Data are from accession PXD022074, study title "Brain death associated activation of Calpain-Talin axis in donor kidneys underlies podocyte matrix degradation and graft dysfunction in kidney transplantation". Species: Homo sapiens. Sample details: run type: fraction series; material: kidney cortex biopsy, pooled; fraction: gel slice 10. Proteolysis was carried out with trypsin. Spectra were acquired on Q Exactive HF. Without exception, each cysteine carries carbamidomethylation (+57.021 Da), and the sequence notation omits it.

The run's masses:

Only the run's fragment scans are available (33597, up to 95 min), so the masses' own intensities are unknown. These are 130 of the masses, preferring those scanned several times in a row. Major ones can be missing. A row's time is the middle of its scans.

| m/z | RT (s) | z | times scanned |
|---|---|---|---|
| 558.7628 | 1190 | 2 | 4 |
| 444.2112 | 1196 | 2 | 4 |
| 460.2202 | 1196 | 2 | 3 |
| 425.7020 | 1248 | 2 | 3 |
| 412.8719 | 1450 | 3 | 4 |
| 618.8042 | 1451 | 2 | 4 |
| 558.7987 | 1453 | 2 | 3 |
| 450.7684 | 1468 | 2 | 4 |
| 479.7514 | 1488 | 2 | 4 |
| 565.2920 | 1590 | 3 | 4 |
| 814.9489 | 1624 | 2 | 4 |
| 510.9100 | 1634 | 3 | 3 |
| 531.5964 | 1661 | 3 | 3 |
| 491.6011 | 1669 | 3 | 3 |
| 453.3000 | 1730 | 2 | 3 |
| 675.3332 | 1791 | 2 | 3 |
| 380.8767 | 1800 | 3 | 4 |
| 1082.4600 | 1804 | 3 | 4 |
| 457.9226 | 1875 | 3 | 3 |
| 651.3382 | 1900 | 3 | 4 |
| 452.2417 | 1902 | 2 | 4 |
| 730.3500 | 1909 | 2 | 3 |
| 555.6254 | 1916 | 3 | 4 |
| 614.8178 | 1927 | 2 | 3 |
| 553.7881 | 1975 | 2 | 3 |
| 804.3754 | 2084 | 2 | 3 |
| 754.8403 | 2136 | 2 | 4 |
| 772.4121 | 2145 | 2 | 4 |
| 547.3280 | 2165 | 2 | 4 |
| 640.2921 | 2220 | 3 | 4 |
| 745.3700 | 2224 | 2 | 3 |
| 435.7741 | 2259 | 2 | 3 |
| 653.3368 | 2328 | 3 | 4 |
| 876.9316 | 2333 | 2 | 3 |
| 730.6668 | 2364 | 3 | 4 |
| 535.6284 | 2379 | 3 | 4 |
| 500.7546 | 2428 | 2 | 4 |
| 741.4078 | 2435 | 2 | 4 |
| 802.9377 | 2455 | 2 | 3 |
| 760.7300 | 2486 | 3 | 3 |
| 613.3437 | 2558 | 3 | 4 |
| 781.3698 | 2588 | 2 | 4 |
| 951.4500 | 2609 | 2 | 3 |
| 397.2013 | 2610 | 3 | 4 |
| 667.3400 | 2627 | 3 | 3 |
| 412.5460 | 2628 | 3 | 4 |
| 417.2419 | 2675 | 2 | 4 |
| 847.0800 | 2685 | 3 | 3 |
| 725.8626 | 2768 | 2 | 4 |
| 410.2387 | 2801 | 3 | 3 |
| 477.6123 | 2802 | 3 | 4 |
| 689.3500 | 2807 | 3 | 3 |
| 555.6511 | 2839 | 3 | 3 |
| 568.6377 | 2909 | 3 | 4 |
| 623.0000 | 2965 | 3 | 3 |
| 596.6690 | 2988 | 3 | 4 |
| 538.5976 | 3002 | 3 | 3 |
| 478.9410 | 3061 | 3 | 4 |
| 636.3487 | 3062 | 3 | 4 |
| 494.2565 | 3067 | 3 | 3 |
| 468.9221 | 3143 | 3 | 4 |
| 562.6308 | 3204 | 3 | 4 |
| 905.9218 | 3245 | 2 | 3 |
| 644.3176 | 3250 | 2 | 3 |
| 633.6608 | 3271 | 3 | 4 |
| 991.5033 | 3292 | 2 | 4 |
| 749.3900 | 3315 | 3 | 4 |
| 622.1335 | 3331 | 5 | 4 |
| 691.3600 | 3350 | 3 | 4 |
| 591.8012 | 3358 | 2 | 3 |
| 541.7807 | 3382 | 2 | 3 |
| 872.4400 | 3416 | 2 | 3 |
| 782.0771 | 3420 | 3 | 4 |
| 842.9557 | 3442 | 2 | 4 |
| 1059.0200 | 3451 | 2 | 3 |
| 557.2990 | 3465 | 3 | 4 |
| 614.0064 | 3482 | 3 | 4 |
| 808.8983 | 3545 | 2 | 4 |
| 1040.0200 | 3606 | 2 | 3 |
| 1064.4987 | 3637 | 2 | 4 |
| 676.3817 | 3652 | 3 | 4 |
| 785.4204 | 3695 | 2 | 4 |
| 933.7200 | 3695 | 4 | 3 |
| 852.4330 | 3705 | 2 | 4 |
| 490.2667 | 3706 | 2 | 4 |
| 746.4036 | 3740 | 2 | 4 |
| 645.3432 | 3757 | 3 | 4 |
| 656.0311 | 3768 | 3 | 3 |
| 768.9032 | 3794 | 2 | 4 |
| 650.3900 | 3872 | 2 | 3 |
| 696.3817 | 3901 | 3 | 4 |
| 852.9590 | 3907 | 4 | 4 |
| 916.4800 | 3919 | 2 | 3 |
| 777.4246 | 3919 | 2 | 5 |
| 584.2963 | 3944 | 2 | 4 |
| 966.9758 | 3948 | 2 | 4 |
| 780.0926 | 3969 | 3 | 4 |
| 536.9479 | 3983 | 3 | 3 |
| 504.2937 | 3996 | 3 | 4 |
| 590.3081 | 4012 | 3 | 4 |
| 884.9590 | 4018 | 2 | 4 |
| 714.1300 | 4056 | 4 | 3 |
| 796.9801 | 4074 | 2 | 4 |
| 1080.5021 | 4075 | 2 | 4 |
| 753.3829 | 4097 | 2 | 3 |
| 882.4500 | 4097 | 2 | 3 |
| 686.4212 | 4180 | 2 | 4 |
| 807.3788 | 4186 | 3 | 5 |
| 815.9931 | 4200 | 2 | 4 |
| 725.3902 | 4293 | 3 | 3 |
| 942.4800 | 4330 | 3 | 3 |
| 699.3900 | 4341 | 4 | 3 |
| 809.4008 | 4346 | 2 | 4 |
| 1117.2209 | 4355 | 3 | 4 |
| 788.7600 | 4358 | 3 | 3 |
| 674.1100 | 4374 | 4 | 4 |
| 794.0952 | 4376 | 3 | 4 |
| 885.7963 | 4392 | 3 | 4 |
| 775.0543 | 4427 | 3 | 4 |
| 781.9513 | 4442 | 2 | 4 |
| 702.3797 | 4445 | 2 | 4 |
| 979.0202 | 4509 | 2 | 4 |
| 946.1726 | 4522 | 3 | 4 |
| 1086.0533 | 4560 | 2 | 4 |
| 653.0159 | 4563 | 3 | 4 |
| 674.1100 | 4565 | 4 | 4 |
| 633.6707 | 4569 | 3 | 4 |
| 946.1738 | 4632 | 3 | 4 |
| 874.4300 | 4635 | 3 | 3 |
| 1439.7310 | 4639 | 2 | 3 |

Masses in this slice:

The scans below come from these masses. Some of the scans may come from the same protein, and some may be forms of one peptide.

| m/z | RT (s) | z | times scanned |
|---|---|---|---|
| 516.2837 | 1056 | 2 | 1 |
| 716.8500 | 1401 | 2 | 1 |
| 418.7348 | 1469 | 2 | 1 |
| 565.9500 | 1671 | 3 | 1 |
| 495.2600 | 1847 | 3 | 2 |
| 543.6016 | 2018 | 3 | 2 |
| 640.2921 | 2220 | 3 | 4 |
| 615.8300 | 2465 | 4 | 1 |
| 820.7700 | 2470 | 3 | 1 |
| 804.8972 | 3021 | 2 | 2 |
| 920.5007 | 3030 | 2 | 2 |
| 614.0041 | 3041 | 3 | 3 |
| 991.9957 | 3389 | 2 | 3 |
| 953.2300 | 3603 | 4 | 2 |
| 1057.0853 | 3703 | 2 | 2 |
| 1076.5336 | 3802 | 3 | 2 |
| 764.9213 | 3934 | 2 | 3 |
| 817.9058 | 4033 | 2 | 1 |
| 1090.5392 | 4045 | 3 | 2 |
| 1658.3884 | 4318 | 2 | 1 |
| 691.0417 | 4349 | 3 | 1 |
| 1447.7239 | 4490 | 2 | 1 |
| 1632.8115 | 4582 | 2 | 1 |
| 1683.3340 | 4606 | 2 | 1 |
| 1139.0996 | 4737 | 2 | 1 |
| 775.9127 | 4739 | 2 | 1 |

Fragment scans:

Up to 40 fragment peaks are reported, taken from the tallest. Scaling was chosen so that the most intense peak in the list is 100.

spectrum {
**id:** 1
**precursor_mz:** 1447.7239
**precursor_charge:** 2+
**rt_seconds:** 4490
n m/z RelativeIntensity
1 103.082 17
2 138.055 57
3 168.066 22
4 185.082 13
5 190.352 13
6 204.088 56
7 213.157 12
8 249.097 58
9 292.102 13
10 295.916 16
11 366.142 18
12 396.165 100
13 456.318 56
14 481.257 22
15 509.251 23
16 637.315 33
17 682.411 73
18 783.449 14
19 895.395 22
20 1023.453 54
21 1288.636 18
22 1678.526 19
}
Peptide call: (-17.03)-QHFIQEEQILEIDCTMLTPEPVLK
ID confidence: good, 90%
Other contenders: n/a
Source protein: Glycine--tRNA ligase (GARS1, P41250)
Peak identities:
456.318: y4
682.411: y6
783.449: y7
249.097: b2
396.165: b3
509.251: b4
637.315: b5
895.395: b7
1023.453: b8
481.257: a4

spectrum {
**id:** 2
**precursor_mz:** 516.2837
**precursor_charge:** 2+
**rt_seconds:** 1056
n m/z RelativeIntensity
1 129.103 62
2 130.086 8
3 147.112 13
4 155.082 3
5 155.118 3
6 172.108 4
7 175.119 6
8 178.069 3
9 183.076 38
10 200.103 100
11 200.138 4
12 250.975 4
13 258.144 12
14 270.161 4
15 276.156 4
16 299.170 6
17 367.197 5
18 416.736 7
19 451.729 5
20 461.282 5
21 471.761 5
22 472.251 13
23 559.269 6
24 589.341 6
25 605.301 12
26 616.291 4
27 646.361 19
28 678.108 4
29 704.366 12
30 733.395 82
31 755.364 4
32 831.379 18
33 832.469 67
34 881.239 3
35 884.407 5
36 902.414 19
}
Peptide call: AQVSGQSARK
ID confidence: firm, 99%
Other contenders: n/a
Source protein: Glycine--tRNA ligase (GARS1, P41250)
Peak identities:
147.112: y1
461.282: y4
589.341: y5
646.361: y6
733.395: y7
367.197: y7^2
832.469: y8
416.736: y8^2
200.103: b2
299.170: b3
129.103: y1-18
130.086: y1-17
471.761: y9-18^2
472.251: y9-17^2
183.076: b2-17
172.108: a2
Probable co-eluting peptide: KAGGTGPGEEK [z=2] - b2 200.138, y2 276.156, y5 559.269, y6 616.291, b9 755.364, y9 831.379, b10 884.407, y10 902.414

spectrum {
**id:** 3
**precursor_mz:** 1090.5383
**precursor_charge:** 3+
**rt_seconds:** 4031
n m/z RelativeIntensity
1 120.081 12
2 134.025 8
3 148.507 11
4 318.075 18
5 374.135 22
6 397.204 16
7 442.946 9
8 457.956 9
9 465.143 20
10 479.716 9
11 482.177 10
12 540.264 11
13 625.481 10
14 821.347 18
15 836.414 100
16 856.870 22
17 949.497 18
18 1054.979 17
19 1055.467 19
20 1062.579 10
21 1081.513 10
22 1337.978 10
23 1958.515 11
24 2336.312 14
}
Peptide call: (+42.01)-DCFIIYQGHHGDVGAPIADVILPGAAYTEK
ID confidence: speculative, 35%
Other contenders: another sequence or form (fair, 65%)
Source protein: NADH-ubiquinone oxidoreductase 75 kDa subunit, mitochondrial (NDUFS1, P28331), if the peptide is right
Peak identities:
540.264: y4
836.414: y8
949.497: y9
1062.579: y10
318.075: b2
465.143: b3
856.870: b15^2
1054.979: b19^2
397.204: int PIAD
120.081: imm F

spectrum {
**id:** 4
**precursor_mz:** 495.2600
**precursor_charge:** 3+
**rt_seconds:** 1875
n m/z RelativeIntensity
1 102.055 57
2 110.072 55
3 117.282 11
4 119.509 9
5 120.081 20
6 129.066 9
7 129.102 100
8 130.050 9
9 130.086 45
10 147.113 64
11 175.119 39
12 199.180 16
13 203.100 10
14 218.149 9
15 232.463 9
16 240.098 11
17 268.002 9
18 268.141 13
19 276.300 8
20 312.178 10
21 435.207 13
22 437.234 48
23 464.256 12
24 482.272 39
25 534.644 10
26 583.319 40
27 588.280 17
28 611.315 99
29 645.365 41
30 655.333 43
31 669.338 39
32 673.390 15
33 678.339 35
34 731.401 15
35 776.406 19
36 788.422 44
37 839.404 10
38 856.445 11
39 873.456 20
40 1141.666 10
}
Peptide call: (-17.03)-QRLTEPMVRNEK
ID confidence: firm, 99%
Other contenders: n/a
Source protein: NADH-ubiquinone oxidoreductase 75 kDa subunit, mitochondrial (NDUFS1, P28331)
Peak identities:
147.113: y1
645.365: y5
776.406: y6
873.456: y7
437.234: y7^2
268.141: b2
482.272: b4
611.315: b5
839.404: b7
669.338: b11^2
129.102: y1-18
130.086: y1-17
856.445: y7-17
464.256: b4-18
583.319: a5
102.055: imm E

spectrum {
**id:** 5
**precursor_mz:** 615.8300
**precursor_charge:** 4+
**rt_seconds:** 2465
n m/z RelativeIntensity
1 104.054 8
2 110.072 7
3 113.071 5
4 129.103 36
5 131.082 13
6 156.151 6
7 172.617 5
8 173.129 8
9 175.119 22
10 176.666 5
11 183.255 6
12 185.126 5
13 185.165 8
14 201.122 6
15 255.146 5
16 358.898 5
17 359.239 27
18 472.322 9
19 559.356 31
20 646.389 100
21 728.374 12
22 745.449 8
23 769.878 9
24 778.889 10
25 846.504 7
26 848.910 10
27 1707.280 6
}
Peptide call: GTPEKANEPVKTETMTVSSLAIR with an M+1 precursor
ID confidence: good, 85%
Other contenders: another sequence or form (speculative, 15%)
Source protein: a variant or close relative of Band 4.1-like protein 1 (EPB41L1, Q9H4G0)
Peak identities:
175.119: y1
359.239: y3
472.322: y4
559.356: y5
646.389: y6
745.449: y7
846.504: y8
848.910: b16-18^2
131.082: a2
173.129: int TV-28
201.122: int TV
104.054: imm M

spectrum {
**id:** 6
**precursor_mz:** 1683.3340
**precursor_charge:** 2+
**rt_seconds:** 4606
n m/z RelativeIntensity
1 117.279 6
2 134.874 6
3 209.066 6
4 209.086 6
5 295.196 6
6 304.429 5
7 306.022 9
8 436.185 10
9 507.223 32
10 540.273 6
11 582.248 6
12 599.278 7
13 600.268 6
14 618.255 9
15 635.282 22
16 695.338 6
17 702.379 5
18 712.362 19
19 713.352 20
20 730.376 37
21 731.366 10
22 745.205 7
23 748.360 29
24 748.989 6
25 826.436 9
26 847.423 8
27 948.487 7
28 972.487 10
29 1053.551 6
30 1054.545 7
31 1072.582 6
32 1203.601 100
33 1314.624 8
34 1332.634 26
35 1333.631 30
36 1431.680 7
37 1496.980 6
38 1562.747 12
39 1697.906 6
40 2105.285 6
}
Peptide call: TATAASNLIEVFVDGQSVMVEPGTTVLQACEK
ID confidence: good, 90%
Other contenders: n/a
Source protein: NADH-ubiquinone oxidoreductase 75 kDa subunit, mitochondrial (NDUFS1, P28331)
Peak identities:
436.185: y3
507.223: y4
635.282: y5
748.360: y6
847.423: y7
948.487: y8
1203.601: y11
1332.634: y12
1562.747: y14
730.376: b8
972.487: b10
618.255: y5-17
1314.624: y12-18
599.278: b7-18
600.268: b7-17
712.362: b8-18
713.352: b8-17
826.436: b9-17
1053.551: b11-18
1054.545: b11-17
702.379: a8
1333.631: y12+i

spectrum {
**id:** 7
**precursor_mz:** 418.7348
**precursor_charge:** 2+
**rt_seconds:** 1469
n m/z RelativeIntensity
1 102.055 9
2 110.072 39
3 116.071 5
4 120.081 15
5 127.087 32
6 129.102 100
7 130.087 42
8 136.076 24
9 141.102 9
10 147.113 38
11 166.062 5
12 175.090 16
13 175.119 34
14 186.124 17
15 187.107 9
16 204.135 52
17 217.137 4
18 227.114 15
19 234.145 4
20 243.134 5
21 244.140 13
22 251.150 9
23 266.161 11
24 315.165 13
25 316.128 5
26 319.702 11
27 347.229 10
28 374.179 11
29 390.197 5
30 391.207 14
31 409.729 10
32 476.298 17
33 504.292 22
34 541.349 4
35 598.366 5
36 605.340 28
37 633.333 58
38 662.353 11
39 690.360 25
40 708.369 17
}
Peptide call: SRFLEGK
ID confidence: good, 85%
Other contenders: another sequence or form (speculative, 15%)
Source protein: NADH-ubiquinone oxidoreductase 75 kDa subunit, mitochondrial (NDUFS1, P28331)
Peak identities:
147.113: y1
204.135: y2
244.140: b2
391.207: b3
504.292: b4
633.333: b5
690.360: b6
129.102: y1-18
130.087: y1-17
186.124: y2-18
187.107: y2-17
315.165: y3-18
227.114: b2-17
374.179: b3-17
476.298: a4
605.340: a5
409.729: precursor-18^2
243.134: int LE
102.055: imm E
120.081: imm F

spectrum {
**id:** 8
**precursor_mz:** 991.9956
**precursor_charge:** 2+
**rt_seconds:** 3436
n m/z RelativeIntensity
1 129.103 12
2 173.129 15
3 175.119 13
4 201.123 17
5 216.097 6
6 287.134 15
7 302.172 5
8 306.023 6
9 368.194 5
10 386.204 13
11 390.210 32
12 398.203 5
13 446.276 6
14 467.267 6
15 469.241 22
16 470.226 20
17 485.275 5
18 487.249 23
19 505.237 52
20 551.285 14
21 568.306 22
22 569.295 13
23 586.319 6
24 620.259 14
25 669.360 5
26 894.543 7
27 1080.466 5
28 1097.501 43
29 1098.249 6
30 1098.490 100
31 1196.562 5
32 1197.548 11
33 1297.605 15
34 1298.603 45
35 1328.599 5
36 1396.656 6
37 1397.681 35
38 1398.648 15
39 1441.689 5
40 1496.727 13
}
Peptide call: TVTNAVVTVPAYFNDSQR with an M+1 precursor
ID confidence: good, 90%
Other contenders: n/a
Source protein: Heat shock cognate 71 kDa protein (HSPA8, P11142)
Peak identities:
175.119: y1
390.210: y3
505.237: y4
1097.501: y9
1196.562: y10
1297.605: y11
201.123: b2
302.172: b3
487.249: b5
586.319: b6
1080.466: y9-17
398.203: b4-18
469.241: b5-18
470.226: b5-17
568.306: b6-18
569.295: b6-17
173.129: a2
216.097: int TN
287.134: int TNA
386.204: int VTNA
1298.603: y11+i

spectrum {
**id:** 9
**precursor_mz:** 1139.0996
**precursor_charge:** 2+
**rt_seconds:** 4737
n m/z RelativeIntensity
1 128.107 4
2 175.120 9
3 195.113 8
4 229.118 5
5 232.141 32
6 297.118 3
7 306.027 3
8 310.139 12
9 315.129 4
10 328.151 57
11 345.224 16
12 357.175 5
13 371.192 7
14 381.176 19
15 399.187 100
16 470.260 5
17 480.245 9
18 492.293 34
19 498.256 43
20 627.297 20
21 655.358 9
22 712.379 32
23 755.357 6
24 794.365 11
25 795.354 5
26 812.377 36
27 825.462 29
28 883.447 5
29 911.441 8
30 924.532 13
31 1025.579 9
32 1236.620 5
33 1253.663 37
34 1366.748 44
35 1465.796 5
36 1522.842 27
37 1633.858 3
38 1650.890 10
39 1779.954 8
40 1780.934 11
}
Peptide call: (+42.01)-LGDAVEQGVINNTVLGYFIGR
ID confidence: fair, 80%
Other contenders: another sequence or form (speculative, 20%)
Source protein: Glycine--tRNA ligase (GARS1, P41250), if the peptide is right
Peak identities:
175.120: y1
232.141: y2
345.224: y3
492.293: y4
655.358: y5
712.379: y6
825.462: y7
924.532: y8
1025.579: y9
1253.663: y11
1366.748: y12
1522.842: y14
1650.890: y15
1779.954: y16
328.151: b3
399.187: b4
498.256: b5
627.297: b6
755.357: b7
812.377: b8
911.441: b9
1633.858: y15-17
195.113: b2-18
310.139: b3-18
381.176: b4-18
480.245: b5-18
794.365: b8-18
795.354: b8-17
128.107: a1
371.192: a4
470.260: a5
883.447: a9
229.118: int VE
297.118: int EQG-18
315.129: int EQG
357.175: int VEQ

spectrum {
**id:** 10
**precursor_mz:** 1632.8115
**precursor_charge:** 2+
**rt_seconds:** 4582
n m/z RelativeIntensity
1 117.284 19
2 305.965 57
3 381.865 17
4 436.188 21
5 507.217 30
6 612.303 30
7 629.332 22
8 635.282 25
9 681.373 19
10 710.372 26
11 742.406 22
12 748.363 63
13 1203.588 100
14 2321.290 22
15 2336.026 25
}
Against scan 6, the neutral mass is about 101.05 Da lighter. The peaks in common include scan 6's y3, y4, y5, y6 and y11. Moved by the same mass: scan 6's b8 to 629.332 (b7 here).
Peptide call: ATAASNLIEVFVDGQSVMVEPGTTVLQACEK
ID confidence: tentative, 60%
Other contenders: another sequence or form (tentative, 40%)
Source protein: NADH-ubiquinone oxidoreductase 75 kDa subunit, mitochondrial (NDUFS1, P28331), if the peptide is right
Peak identities:
436.188: y3
507.217: y4
635.282: y5
748.363: y6
1203.588: y11
629.332: b7
742.406: b8
612.303: b7-17

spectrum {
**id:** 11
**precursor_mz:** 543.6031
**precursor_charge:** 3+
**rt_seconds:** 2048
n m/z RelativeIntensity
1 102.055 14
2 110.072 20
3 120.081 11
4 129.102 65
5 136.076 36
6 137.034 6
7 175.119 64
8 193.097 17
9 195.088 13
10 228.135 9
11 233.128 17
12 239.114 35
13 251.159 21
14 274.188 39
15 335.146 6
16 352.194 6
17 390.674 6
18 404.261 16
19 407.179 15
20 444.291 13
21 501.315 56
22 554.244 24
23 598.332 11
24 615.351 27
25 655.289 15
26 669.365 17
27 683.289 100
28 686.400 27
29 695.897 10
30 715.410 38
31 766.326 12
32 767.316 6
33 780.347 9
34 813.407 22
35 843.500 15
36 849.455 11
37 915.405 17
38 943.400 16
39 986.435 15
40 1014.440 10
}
Peptide call: unknown

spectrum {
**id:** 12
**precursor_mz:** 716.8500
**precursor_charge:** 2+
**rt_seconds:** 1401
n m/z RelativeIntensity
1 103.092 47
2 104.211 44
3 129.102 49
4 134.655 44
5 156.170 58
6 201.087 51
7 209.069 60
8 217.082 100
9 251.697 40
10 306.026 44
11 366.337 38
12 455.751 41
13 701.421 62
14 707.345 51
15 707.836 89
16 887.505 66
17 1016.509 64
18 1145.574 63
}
Peptide call: SEAEEGEVRTPTK
ID confidence: good, 90%
Other contenders: n/a
Source protein: Band 4.1-like protein 1 (EPB41L1, Q9H4G0)
Peak identities:
701.421: y6
887.505: y8
1145.574: y10
217.082: b2
129.102: y1-18
707.836: precursor-18^2

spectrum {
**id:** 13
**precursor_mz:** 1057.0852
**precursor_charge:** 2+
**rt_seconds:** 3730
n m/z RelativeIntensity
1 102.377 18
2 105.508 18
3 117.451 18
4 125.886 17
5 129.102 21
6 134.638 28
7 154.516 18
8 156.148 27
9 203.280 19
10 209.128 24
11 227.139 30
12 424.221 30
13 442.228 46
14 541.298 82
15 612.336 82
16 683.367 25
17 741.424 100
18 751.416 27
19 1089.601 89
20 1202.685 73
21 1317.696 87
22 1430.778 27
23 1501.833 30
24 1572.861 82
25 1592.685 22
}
Peptide call: (+42.01)-IASQVAALDLGYKPGVEAIR
ID confidence: tentative, 40%
Other contenders: another sequence or form (tentative, 60%)
Source protein: NADH-ubiquinone oxidoreductase 75 kDa subunit, mitochondrial (NDUFS1, P28331), if the peptide is right
Peak identities:
741.424: y7
1089.601: y10
1202.685: y11
1317.696: y12
1430.778: y13
1501.833: y14
751.416: y14^2
1572.861: y15
227.139: b2
442.228: b4
541.298: b5
612.336: b6
683.367: b7
209.128: b2-18
424.221: b4-18

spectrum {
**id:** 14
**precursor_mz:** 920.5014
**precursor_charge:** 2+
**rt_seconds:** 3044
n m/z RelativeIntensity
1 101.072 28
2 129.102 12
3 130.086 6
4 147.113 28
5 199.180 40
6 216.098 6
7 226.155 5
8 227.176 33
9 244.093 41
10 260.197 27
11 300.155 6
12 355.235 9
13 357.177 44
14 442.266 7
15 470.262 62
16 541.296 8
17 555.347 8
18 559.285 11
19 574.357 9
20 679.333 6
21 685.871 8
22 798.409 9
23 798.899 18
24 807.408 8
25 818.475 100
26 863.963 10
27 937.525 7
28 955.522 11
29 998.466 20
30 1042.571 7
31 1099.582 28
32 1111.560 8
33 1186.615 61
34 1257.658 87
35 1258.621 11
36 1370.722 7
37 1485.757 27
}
Peptide call: ILQDIASGSHPFSQVLK
ID confidence: firm, 99%
Other contenders: n/a
Source protein: NADH-ubiquinone oxidoreductase 75 kDa subunit, mitochondrial (NDUFS1, P28331)
Peak identities:
147.113: y1
260.197: y2
574.357: y5
818.475: y7
955.522: y8
1042.571: y9
1099.582: y10
1186.615: y11
1257.658: y12
1370.722: y13
685.871: y13^2
1485.757: y14
807.408: y15^2
863.963: y16^2
227.176: b2
355.235: b3
470.262: b4
129.102: y1-18
130.086: y1-17
937.525: y8-18
541.296: y10-18^2
798.409: y15-18^2
798.899: y15-17^2
199.180: a2
442.266: a4
216.098: int SQ
244.093: int QD
300.155: int DIA
357.177: int LQD
559.285: int PFSQV
101.072: imm Q

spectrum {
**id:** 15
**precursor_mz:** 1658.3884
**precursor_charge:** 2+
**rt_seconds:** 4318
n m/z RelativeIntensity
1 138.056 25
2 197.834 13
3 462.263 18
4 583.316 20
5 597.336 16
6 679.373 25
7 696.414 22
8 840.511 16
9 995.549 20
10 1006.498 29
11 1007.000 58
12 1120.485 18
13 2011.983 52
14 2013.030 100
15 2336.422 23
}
Peptide call: LVNQQLLADPLVPPQLTIKDFYMTDSISR
ID confidence: tentative, 60%
Other contenders: another sequence or form (tentative, 40%)
Source protein: NADH-ubiquinone oxidoreductase 75 kDa subunit, mitochondrial (NDUFS1, P28331), if the peptide is right
Peak identities:
462.263: y4
2011.983: y17
1006.498: y17^2
583.316: b5
696.414: b6
995.549: b9
679.373: b6-17
1007.000: y17^2+i

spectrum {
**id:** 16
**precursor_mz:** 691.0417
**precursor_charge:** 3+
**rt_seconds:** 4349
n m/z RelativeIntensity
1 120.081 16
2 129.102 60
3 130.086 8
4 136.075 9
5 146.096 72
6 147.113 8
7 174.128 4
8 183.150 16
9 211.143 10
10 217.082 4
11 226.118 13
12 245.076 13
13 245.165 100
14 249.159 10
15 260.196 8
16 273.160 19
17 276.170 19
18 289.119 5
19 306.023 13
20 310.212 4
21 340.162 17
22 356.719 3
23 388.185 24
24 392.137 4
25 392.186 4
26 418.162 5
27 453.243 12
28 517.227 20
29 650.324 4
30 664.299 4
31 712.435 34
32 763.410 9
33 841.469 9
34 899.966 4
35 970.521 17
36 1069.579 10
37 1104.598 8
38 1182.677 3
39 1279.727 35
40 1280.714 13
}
Peptide call: (+26.02)-VFDEFKPLVEEPQNLIK
ID confidence: good, 90%
Other contenders: n/a
Source protein: Albumin (ALB, P02768)
Peak identities:
147.113: y1
260.196: y2
712.435: y6
356.719: y6^2
841.469: y7
970.521: y8
1069.579: y9
1182.677: y10
1279.727: y11
899.966: y15^2
273.160: b2
388.185: b3
517.227: b4
664.299: b5
129.102: y1-18
130.086: y1-17
245.165: a2
183.150: int PL-28
211.143: int PL
217.082: int DE-28
226.118: int PQ
245.076: int DE
276.170: int FK
310.212: int PLV
340.162: int PQN
453.243: int PQNL
120.081: imm F

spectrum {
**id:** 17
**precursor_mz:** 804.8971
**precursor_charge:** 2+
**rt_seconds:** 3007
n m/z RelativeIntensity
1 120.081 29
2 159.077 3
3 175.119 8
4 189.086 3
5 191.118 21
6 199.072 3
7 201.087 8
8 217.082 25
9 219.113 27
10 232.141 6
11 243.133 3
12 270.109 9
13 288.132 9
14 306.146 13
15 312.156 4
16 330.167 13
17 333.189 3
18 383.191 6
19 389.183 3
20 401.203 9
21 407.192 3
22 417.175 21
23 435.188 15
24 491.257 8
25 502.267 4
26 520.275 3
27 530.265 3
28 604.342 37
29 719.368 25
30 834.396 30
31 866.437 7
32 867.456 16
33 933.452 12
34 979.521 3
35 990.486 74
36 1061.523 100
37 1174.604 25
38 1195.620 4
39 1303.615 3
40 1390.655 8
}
Peptide call: FASEIAGVDDLGTTGR
ID confidence: firm, 99%
Other contenders: n/a
Source protein: NADH-ubiquinone oxidoreductase 75 kDa subunit, mitochondrial (NDUFS1, P28331)
Peak identities:
175.119: y1
232.141: y2
333.189: y3
491.257: y5
604.342: y6
719.368: y7
834.396: y8
990.486: y10
1061.523: y11
1174.604: y12
219.113: b2
306.146: b3
435.188: b4
288.132: b3-18
417.175: b4-18
530.265: b5-18
191.118: a2
407.192: a4
159.077: int AS
189.086: int SE-28
199.072: int SE-18
217.082: int SE
243.133: int EI
312.156: int SEI-18
330.167: int SEI
401.203: int ASEI
120.081: imm F

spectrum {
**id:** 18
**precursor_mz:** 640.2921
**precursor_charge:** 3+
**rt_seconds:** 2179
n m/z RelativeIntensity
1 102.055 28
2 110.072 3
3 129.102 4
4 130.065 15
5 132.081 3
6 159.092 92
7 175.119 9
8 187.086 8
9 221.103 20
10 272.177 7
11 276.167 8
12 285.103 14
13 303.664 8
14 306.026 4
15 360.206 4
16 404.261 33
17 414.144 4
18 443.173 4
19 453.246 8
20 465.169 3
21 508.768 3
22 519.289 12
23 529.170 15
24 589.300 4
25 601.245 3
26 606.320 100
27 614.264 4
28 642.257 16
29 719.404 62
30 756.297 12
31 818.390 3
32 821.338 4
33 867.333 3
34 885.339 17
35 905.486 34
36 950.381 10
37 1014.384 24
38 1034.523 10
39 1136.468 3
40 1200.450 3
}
Peptide call: M(+15.99)HEDINEEWISDKTR
ID confidence: firm, 99%
Other contenders: n/a
Source protein: NADH-ubiquinone oxidoreductase 75 kDa subunit, mitochondrial (NDUFS1, P28331)
Peak identities:
175.119: y1
276.167: y2
404.261: y3
519.289: y4
606.320: y5
303.664: y5^2
719.404: y6
360.206: y6^2
905.486: y7
453.246: y7^2
1034.523: y8
285.103: b2
414.144: b3
529.170: b4
642.257: b5
756.297: b6
885.339: b7
443.173: b7^2
1014.384: b8
1200.450: b9
589.300: y5-17
508.768: y8-18^2
221.103: b2-64
465.169: b4-64
821.338: b7-64
867.333: b7-18
950.381: b8-64
1136.468: b9-64
614.264: a5
102.055: imm E
110.072: imm H
159.092: imm W

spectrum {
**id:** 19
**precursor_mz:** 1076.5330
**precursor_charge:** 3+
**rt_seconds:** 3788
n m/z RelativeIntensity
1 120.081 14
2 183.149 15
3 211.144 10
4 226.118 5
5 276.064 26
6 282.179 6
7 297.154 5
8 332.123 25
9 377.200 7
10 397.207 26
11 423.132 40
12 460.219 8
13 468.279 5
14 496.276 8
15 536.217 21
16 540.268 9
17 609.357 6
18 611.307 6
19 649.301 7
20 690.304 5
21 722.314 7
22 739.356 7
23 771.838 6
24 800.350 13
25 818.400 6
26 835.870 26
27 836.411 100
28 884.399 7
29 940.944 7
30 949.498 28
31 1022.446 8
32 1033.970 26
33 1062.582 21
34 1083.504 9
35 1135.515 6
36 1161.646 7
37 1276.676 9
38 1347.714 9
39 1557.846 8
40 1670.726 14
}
Peptide call: DCFIIYQGHHGDVGAPIADVILPGAAYTEK
ID confidence: firm, 99%
Other contenders: n/a
Source protein: NADH-ubiquinone oxidoreductase 75 kDa subunit, mitochondrial (NDUFS1, P28331)
Peak identities:
377.200: y3
540.268: y4
611.307: y5
739.356: y7
836.411: y8
949.498: y9
1062.582: y10
1161.646: y11
1276.676: y12
1347.714: y13
1557.846: y15
276.064: b2
423.132: b3
536.217: b4
649.301: b5
722.314: b12^2
771.838: b13^2
800.350: b14^2
1670.726: b15
835.870: b15^2
884.399: b16^2
940.944: b17^2
1033.970: b19^2
1083.504: b20^2
297.154: y5-18^2
818.400: y8-18
183.149: int PI-28
211.144: int PI
226.118: int GAP
282.179: int API
397.207: int PIAD
460.219: int PGAAY
496.276: int PIADV
609.357: int PIADVI
120.081: imm F

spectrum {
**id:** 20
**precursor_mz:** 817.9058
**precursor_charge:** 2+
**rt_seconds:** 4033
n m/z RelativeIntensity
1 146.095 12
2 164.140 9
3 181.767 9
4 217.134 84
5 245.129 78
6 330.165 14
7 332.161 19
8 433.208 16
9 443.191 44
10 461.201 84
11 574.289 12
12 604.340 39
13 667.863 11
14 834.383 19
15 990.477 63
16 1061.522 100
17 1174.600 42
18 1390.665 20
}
Peptide call: (+26.02)-FASEIAGVDDLGTTGR
ID confidence: tentative, 40%
Other contenders: another sequence or form (tentative, 60%)
Source protein: NADH-ubiquinone oxidoreductase 75 kDa subunit, mitochondrial (NDUFS1, P28331), if the peptide is right
Peak identities:
604.340: y6
834.383: y8
990.477: y10
1061.522: y11
1174.600: y12
1390.665: y14
245.129: b2
332.161: b3
461.201: b4
574.289: b5
443.191: b4-18
146.095: a1
217.134: a2
433.208: a4
330.165: int SEI

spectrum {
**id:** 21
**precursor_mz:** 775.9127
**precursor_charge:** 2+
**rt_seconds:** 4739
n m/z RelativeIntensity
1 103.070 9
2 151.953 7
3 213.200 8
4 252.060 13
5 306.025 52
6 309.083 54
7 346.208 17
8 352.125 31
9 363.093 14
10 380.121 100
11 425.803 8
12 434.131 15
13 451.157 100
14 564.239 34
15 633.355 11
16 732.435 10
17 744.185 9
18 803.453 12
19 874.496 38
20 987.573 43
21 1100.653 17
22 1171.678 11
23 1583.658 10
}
Peptide call: NDGAAILAAVSSIAQK + a sodium ion in place of a proton (+21.982 Da) (site open)
ID confidence: good, 90%
Other contenders: n/a
Source protein: NADH-ubiquinone oxidoreductase 75 kDa subunit, mitochondrial (NDUFS1, P28331)
Peak identities:
346.208: y3
633.355: y6
732.435: y7
803.453: y8
874.496: y9
987.573: y10
1100.653: y11
252.060: b2
309.083: b3
380.121: b4
451.157: b5
564.239: b6
363.093: b4-17
434.131: b5-17
352.125: a4

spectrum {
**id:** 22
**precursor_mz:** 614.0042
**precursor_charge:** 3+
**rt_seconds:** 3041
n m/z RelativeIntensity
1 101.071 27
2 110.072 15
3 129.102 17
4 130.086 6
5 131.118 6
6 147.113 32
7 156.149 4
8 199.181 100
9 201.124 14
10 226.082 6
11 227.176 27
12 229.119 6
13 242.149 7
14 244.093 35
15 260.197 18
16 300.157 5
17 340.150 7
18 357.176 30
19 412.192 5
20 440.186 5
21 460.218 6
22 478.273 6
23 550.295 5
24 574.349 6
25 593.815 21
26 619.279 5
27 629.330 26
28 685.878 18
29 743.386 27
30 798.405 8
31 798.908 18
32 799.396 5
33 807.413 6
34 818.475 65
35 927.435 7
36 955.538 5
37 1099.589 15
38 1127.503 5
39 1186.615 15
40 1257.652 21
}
Same neutral mass as scan 14, at another charge and at about the same time. The peaks in common include scan 14's y5, y7, y8, y10, y11, y12, y13^2 and y15^2.
Peptide call: ILQDIASGSHPFSQVLK
ID confidence: firm, 99%
Other contenders: n/a
Source protein: NADH-ubiquinone oxidoreductase 75 kDa subunit, mitochondrial (NDUFS1, P28331)
Peak identities:
147.113: y1
260.197: y2
574.349: y5
818.475: y7
955.538: y8
478.273: y8^2
1099.589: y10
550.295: y10^2
1186.615: y11
593.815: y11^2
1257.652: y12
629.330: y12^2
685.878: y13^2
743.386: y14^2
807.413: y15^2
227.176: b2
129.102: y1-18
130.086: y1-17
798.405: y15-18^2
798.908: y15-17^2
199.181: a2
201.124: int DI-28
229.119: int DI
242.149: int LQ
244.093: int QD
300.157: int DIA
357.176: int LQD
460.218: int PFSQ
101.071: imm Q
110.072: imm H

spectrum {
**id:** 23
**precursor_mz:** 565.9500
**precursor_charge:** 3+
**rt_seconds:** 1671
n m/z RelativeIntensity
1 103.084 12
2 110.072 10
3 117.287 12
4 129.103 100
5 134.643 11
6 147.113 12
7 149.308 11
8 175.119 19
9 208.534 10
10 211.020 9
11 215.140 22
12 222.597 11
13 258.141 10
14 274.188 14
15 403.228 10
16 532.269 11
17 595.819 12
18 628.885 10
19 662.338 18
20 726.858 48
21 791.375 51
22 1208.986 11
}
Peptide call: LEEFRSDSAKEEVR with an M+1 precursor
ID confidence: firm, 99%
Other contenders: n/a
Source protein: Torsin-1A-interacting protein 1 (TOR1AIP1, Q5JTV8)
Peak identities:
175.119: y1
274.188: y2
403.228: y3
532.269: y4
662.338: y11^2
726.858: y12^2
791.375: y13^2
215.140: a2

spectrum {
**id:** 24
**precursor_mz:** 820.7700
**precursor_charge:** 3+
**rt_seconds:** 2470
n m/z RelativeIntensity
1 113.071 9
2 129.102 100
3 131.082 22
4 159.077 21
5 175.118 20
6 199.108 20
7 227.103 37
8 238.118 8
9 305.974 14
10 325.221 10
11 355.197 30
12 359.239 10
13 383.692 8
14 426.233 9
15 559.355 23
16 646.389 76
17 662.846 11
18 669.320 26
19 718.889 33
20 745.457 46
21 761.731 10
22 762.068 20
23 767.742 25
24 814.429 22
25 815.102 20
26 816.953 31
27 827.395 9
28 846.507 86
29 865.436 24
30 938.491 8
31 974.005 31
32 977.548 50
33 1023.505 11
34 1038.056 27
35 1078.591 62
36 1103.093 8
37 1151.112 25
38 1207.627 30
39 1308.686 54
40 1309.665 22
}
Peptide call: GTPEKANEPVKTETMTVSSLAIR with an M+1 precursor
ID confidence: firm, 99%
Other contenders: n/a
Source protein: a variant or close relative of Band 4.1-like protein 1 (EPB41L1, Q9H4G0)
Peak identities:
175.118: y1
359.239: y3
559.355: y5
646.389: y6
745.457: y7
846.507: y8
977.548: y9
1078.591: y10
1207.627: y11
1308.686: y12
718.889: y13^2
816.953: y15^2
938.491: y17^2
974.005: y18^2
1038.056: y19^2
1151.112: y21^2
767.742: y21^3
159.077: b2
827.395: b8
1023.505: b10
238.118: b3-18
131.082: a2
814.429: precursor-18^3
199.108: int TP
227.103: int PE
325.221: int PVK
355.197: int PEK
426.233: int PEKA
669.320: int PEKANE

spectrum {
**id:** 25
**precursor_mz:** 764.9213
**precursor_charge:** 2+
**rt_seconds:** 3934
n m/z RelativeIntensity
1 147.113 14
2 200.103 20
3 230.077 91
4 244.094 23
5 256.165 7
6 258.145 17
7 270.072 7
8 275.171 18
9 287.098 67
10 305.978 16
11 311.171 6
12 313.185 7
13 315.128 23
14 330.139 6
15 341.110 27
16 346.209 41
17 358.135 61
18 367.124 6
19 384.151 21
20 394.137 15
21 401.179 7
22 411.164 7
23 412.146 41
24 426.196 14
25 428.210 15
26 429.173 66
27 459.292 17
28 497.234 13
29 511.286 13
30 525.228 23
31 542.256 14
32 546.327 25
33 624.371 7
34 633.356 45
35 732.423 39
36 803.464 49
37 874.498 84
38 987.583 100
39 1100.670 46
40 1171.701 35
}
Against scan 21, the neutral mass is about 21.98 Da lighter. Shared peaks include that scan's y3, y6, y7, y8, y9, y10 and y11. Shifted by that mass: scan 21's b2 to 230.077, b3 to 287.098, b4 to 358.135, b5 to 429.173, b6 to 542.256.
Peptide call: NDGAAILAAVSSIAQK
ID confidence: firm, 99%
Other contenders: n/a
Source protein: NADH-ubiquinone oxidoreductase 75 kDa subunit, mitochondrial (NDUFS1, P28331)
Peak identities:
147.113: y1
275.171: y2
346.209: y3
459.292: y4
546.327: y5
633.356: y6
732.423: y7
803.464: y8
874.498: y9
987.583: y10
1100.670: y11
1171.701: y12
230.077: b2
287.098: b3
358.135: b4
429.173: b5
542.256: b6
258.145: y2-17
270.072: b3-17
341.110: b4-17
411.164: b5-18
412.146: b5-17
525.228: b6-17
330.139: a4
401.179: a5
200.103: int AQ
244.094: int DGA
256.165: int AAI
313.185: int IAQ
315.128: int DGAA

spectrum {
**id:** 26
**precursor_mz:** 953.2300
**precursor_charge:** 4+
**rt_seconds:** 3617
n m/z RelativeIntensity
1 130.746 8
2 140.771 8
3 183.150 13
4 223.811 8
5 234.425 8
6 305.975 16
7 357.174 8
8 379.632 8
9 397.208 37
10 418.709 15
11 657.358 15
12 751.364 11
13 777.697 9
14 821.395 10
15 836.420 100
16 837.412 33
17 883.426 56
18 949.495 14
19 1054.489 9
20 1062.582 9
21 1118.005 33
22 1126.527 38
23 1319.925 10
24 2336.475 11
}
Peptide call: QDLPKDCFIIYQGHHGDVGAPIADVILPGAAYTEK with an M+1 precursor
ID confidence: tentative, 60%
Other contenders: another sequence or form (tentative, 40%)
Source protein: NADH-ubiquinone oxidoreductase 75 kDa subunit, mitochondrial (NDUFS1, P28331), if the peptide is right
Peak identities:
836.420: y8
418.709: y8^2
949.495: y9
1062.582: y10
357.174: b3
1126.527: b20^2
751.364: b20^3
821.395: b22^3
883.426: b24^3
1118.005: b20-17^2
397.208: int PIAD

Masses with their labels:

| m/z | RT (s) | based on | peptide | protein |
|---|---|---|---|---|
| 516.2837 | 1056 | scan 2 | AQVSGQSARK | GARS1 |
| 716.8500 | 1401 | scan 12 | SEAEEGEVRTPTK | EPB41L1 |
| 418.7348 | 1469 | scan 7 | SRFLEGK | NDUFS1 |
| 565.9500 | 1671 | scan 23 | LEEFRSDSAKEEVR with an M+1 precursor | TOR1AIP1 |
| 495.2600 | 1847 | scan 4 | (-17.03)-QRLTEPMVRNEK | NDUFS1 |
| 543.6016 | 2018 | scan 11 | unassigned | - |
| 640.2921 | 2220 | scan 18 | M(+15.99)HEDINEEWISDKTR | NDUFS1 |
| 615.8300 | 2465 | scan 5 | GTPEKANEPVKTETMTVSSLAIR with an M+1 precursor | a variant or close relative of EPB41L1 |
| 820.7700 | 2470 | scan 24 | GTPEKANEPVKTETMTVSSLAIR with an M+1 precursor | a variant or close relative of EPB41L1 |
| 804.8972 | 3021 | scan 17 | FASEIAGVDDLGTTGR | NDUFS1 |
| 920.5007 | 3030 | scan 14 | ILQDIASGSHPFSQVLK | NDUFS1 |
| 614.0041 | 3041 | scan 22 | ILQDIASGSHPFSQVLK | NDUFS1 |
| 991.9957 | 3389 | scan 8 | TVTNAVVTVPAYFNDSQR with an M+1 precursor | HSPA8 |
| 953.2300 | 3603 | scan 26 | QDLPKDCFIIYQGHHGDVGAPIADVILPGAAYTEK with an M+1 precursor (uncertain) | NDUFS1, if the peptide is right |
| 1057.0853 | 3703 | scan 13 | (+42.01)-IASQVAALDLGYKPGVEAIR (only a guess) | NDUFS1, if the peptide is right |
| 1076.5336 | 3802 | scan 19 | DCFIIYQGHHGDVGAPIADVILPGAAYTEK | NDUFS1 |
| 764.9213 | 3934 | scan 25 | NDGAAILAAVSSIAQK | NDUFS1 |
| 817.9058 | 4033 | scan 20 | (+26.02)-FASEIAGVDDLGTTGR (only a guess) | NDUFS1, if the peptide is right |
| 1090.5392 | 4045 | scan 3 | (+42.01)-DCFIIYQGHHGDVGAPIADVILPGAAYTEK (only a guess) | NDUFS1, if the peptide is right |
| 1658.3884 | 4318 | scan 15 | LVNQQLLADPLVPPQLTIKDFYMTDSISR (uncertain) | NDUFS1, if the peptide is right |
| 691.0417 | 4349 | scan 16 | (+26.02)-VFDEFKPLVEEPQNLIK | ALB |
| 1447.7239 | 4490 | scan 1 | (-17.03)-QHFIQEEQILEIDCTMLTPEPVLK | GARS1 |
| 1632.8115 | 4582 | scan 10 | ATAASNLIEVFVDGQSVMVEPGTTVLQACEK (uncertain) | NDUFS1, if the peptide is right |
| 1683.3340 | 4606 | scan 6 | TATAASNLIEVFVDGQSVMVEPGTTVLQACEK | NDUFS1 |
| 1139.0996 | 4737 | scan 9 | (+42.01)-LGDAVEQGVINNTVLGYFIGR (uncertain) | GARS1, if the peptide is right |
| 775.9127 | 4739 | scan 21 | NDGAAILAAVSSIAQK + a sodium ion in place of a proton (+21.982 Da) (site open) | NDUFS1 |

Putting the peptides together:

- Scans 1 and 2: 2 peptides of Glycine--tRNA ligase (GARS1, P41250). These scans cover residues 167-190 and 380-389 of its 739 residues. Scan 9 may belong here too.
- Scans 4, 6, 7, 14, 17, 18, 19, 21, 22 and 25: 8 peptides of NADH-ubiquinone oxidoreductase 75 kDa subunit, mitochondrial (NDUFS1, P28331). These scans cover residues 24-55, 151-157, 185-200, 277-291, 300-311, 451-467, 484-499 and 563-592 of its 727 residues. Scans 3, 10, 13, 15, 20 and 26 may belong here too.
- Scans 5, 12 and 24: 2 peptides of Band 4.1-like protein 1 (EPB41L1, Q9H4G0) or of its close relatives.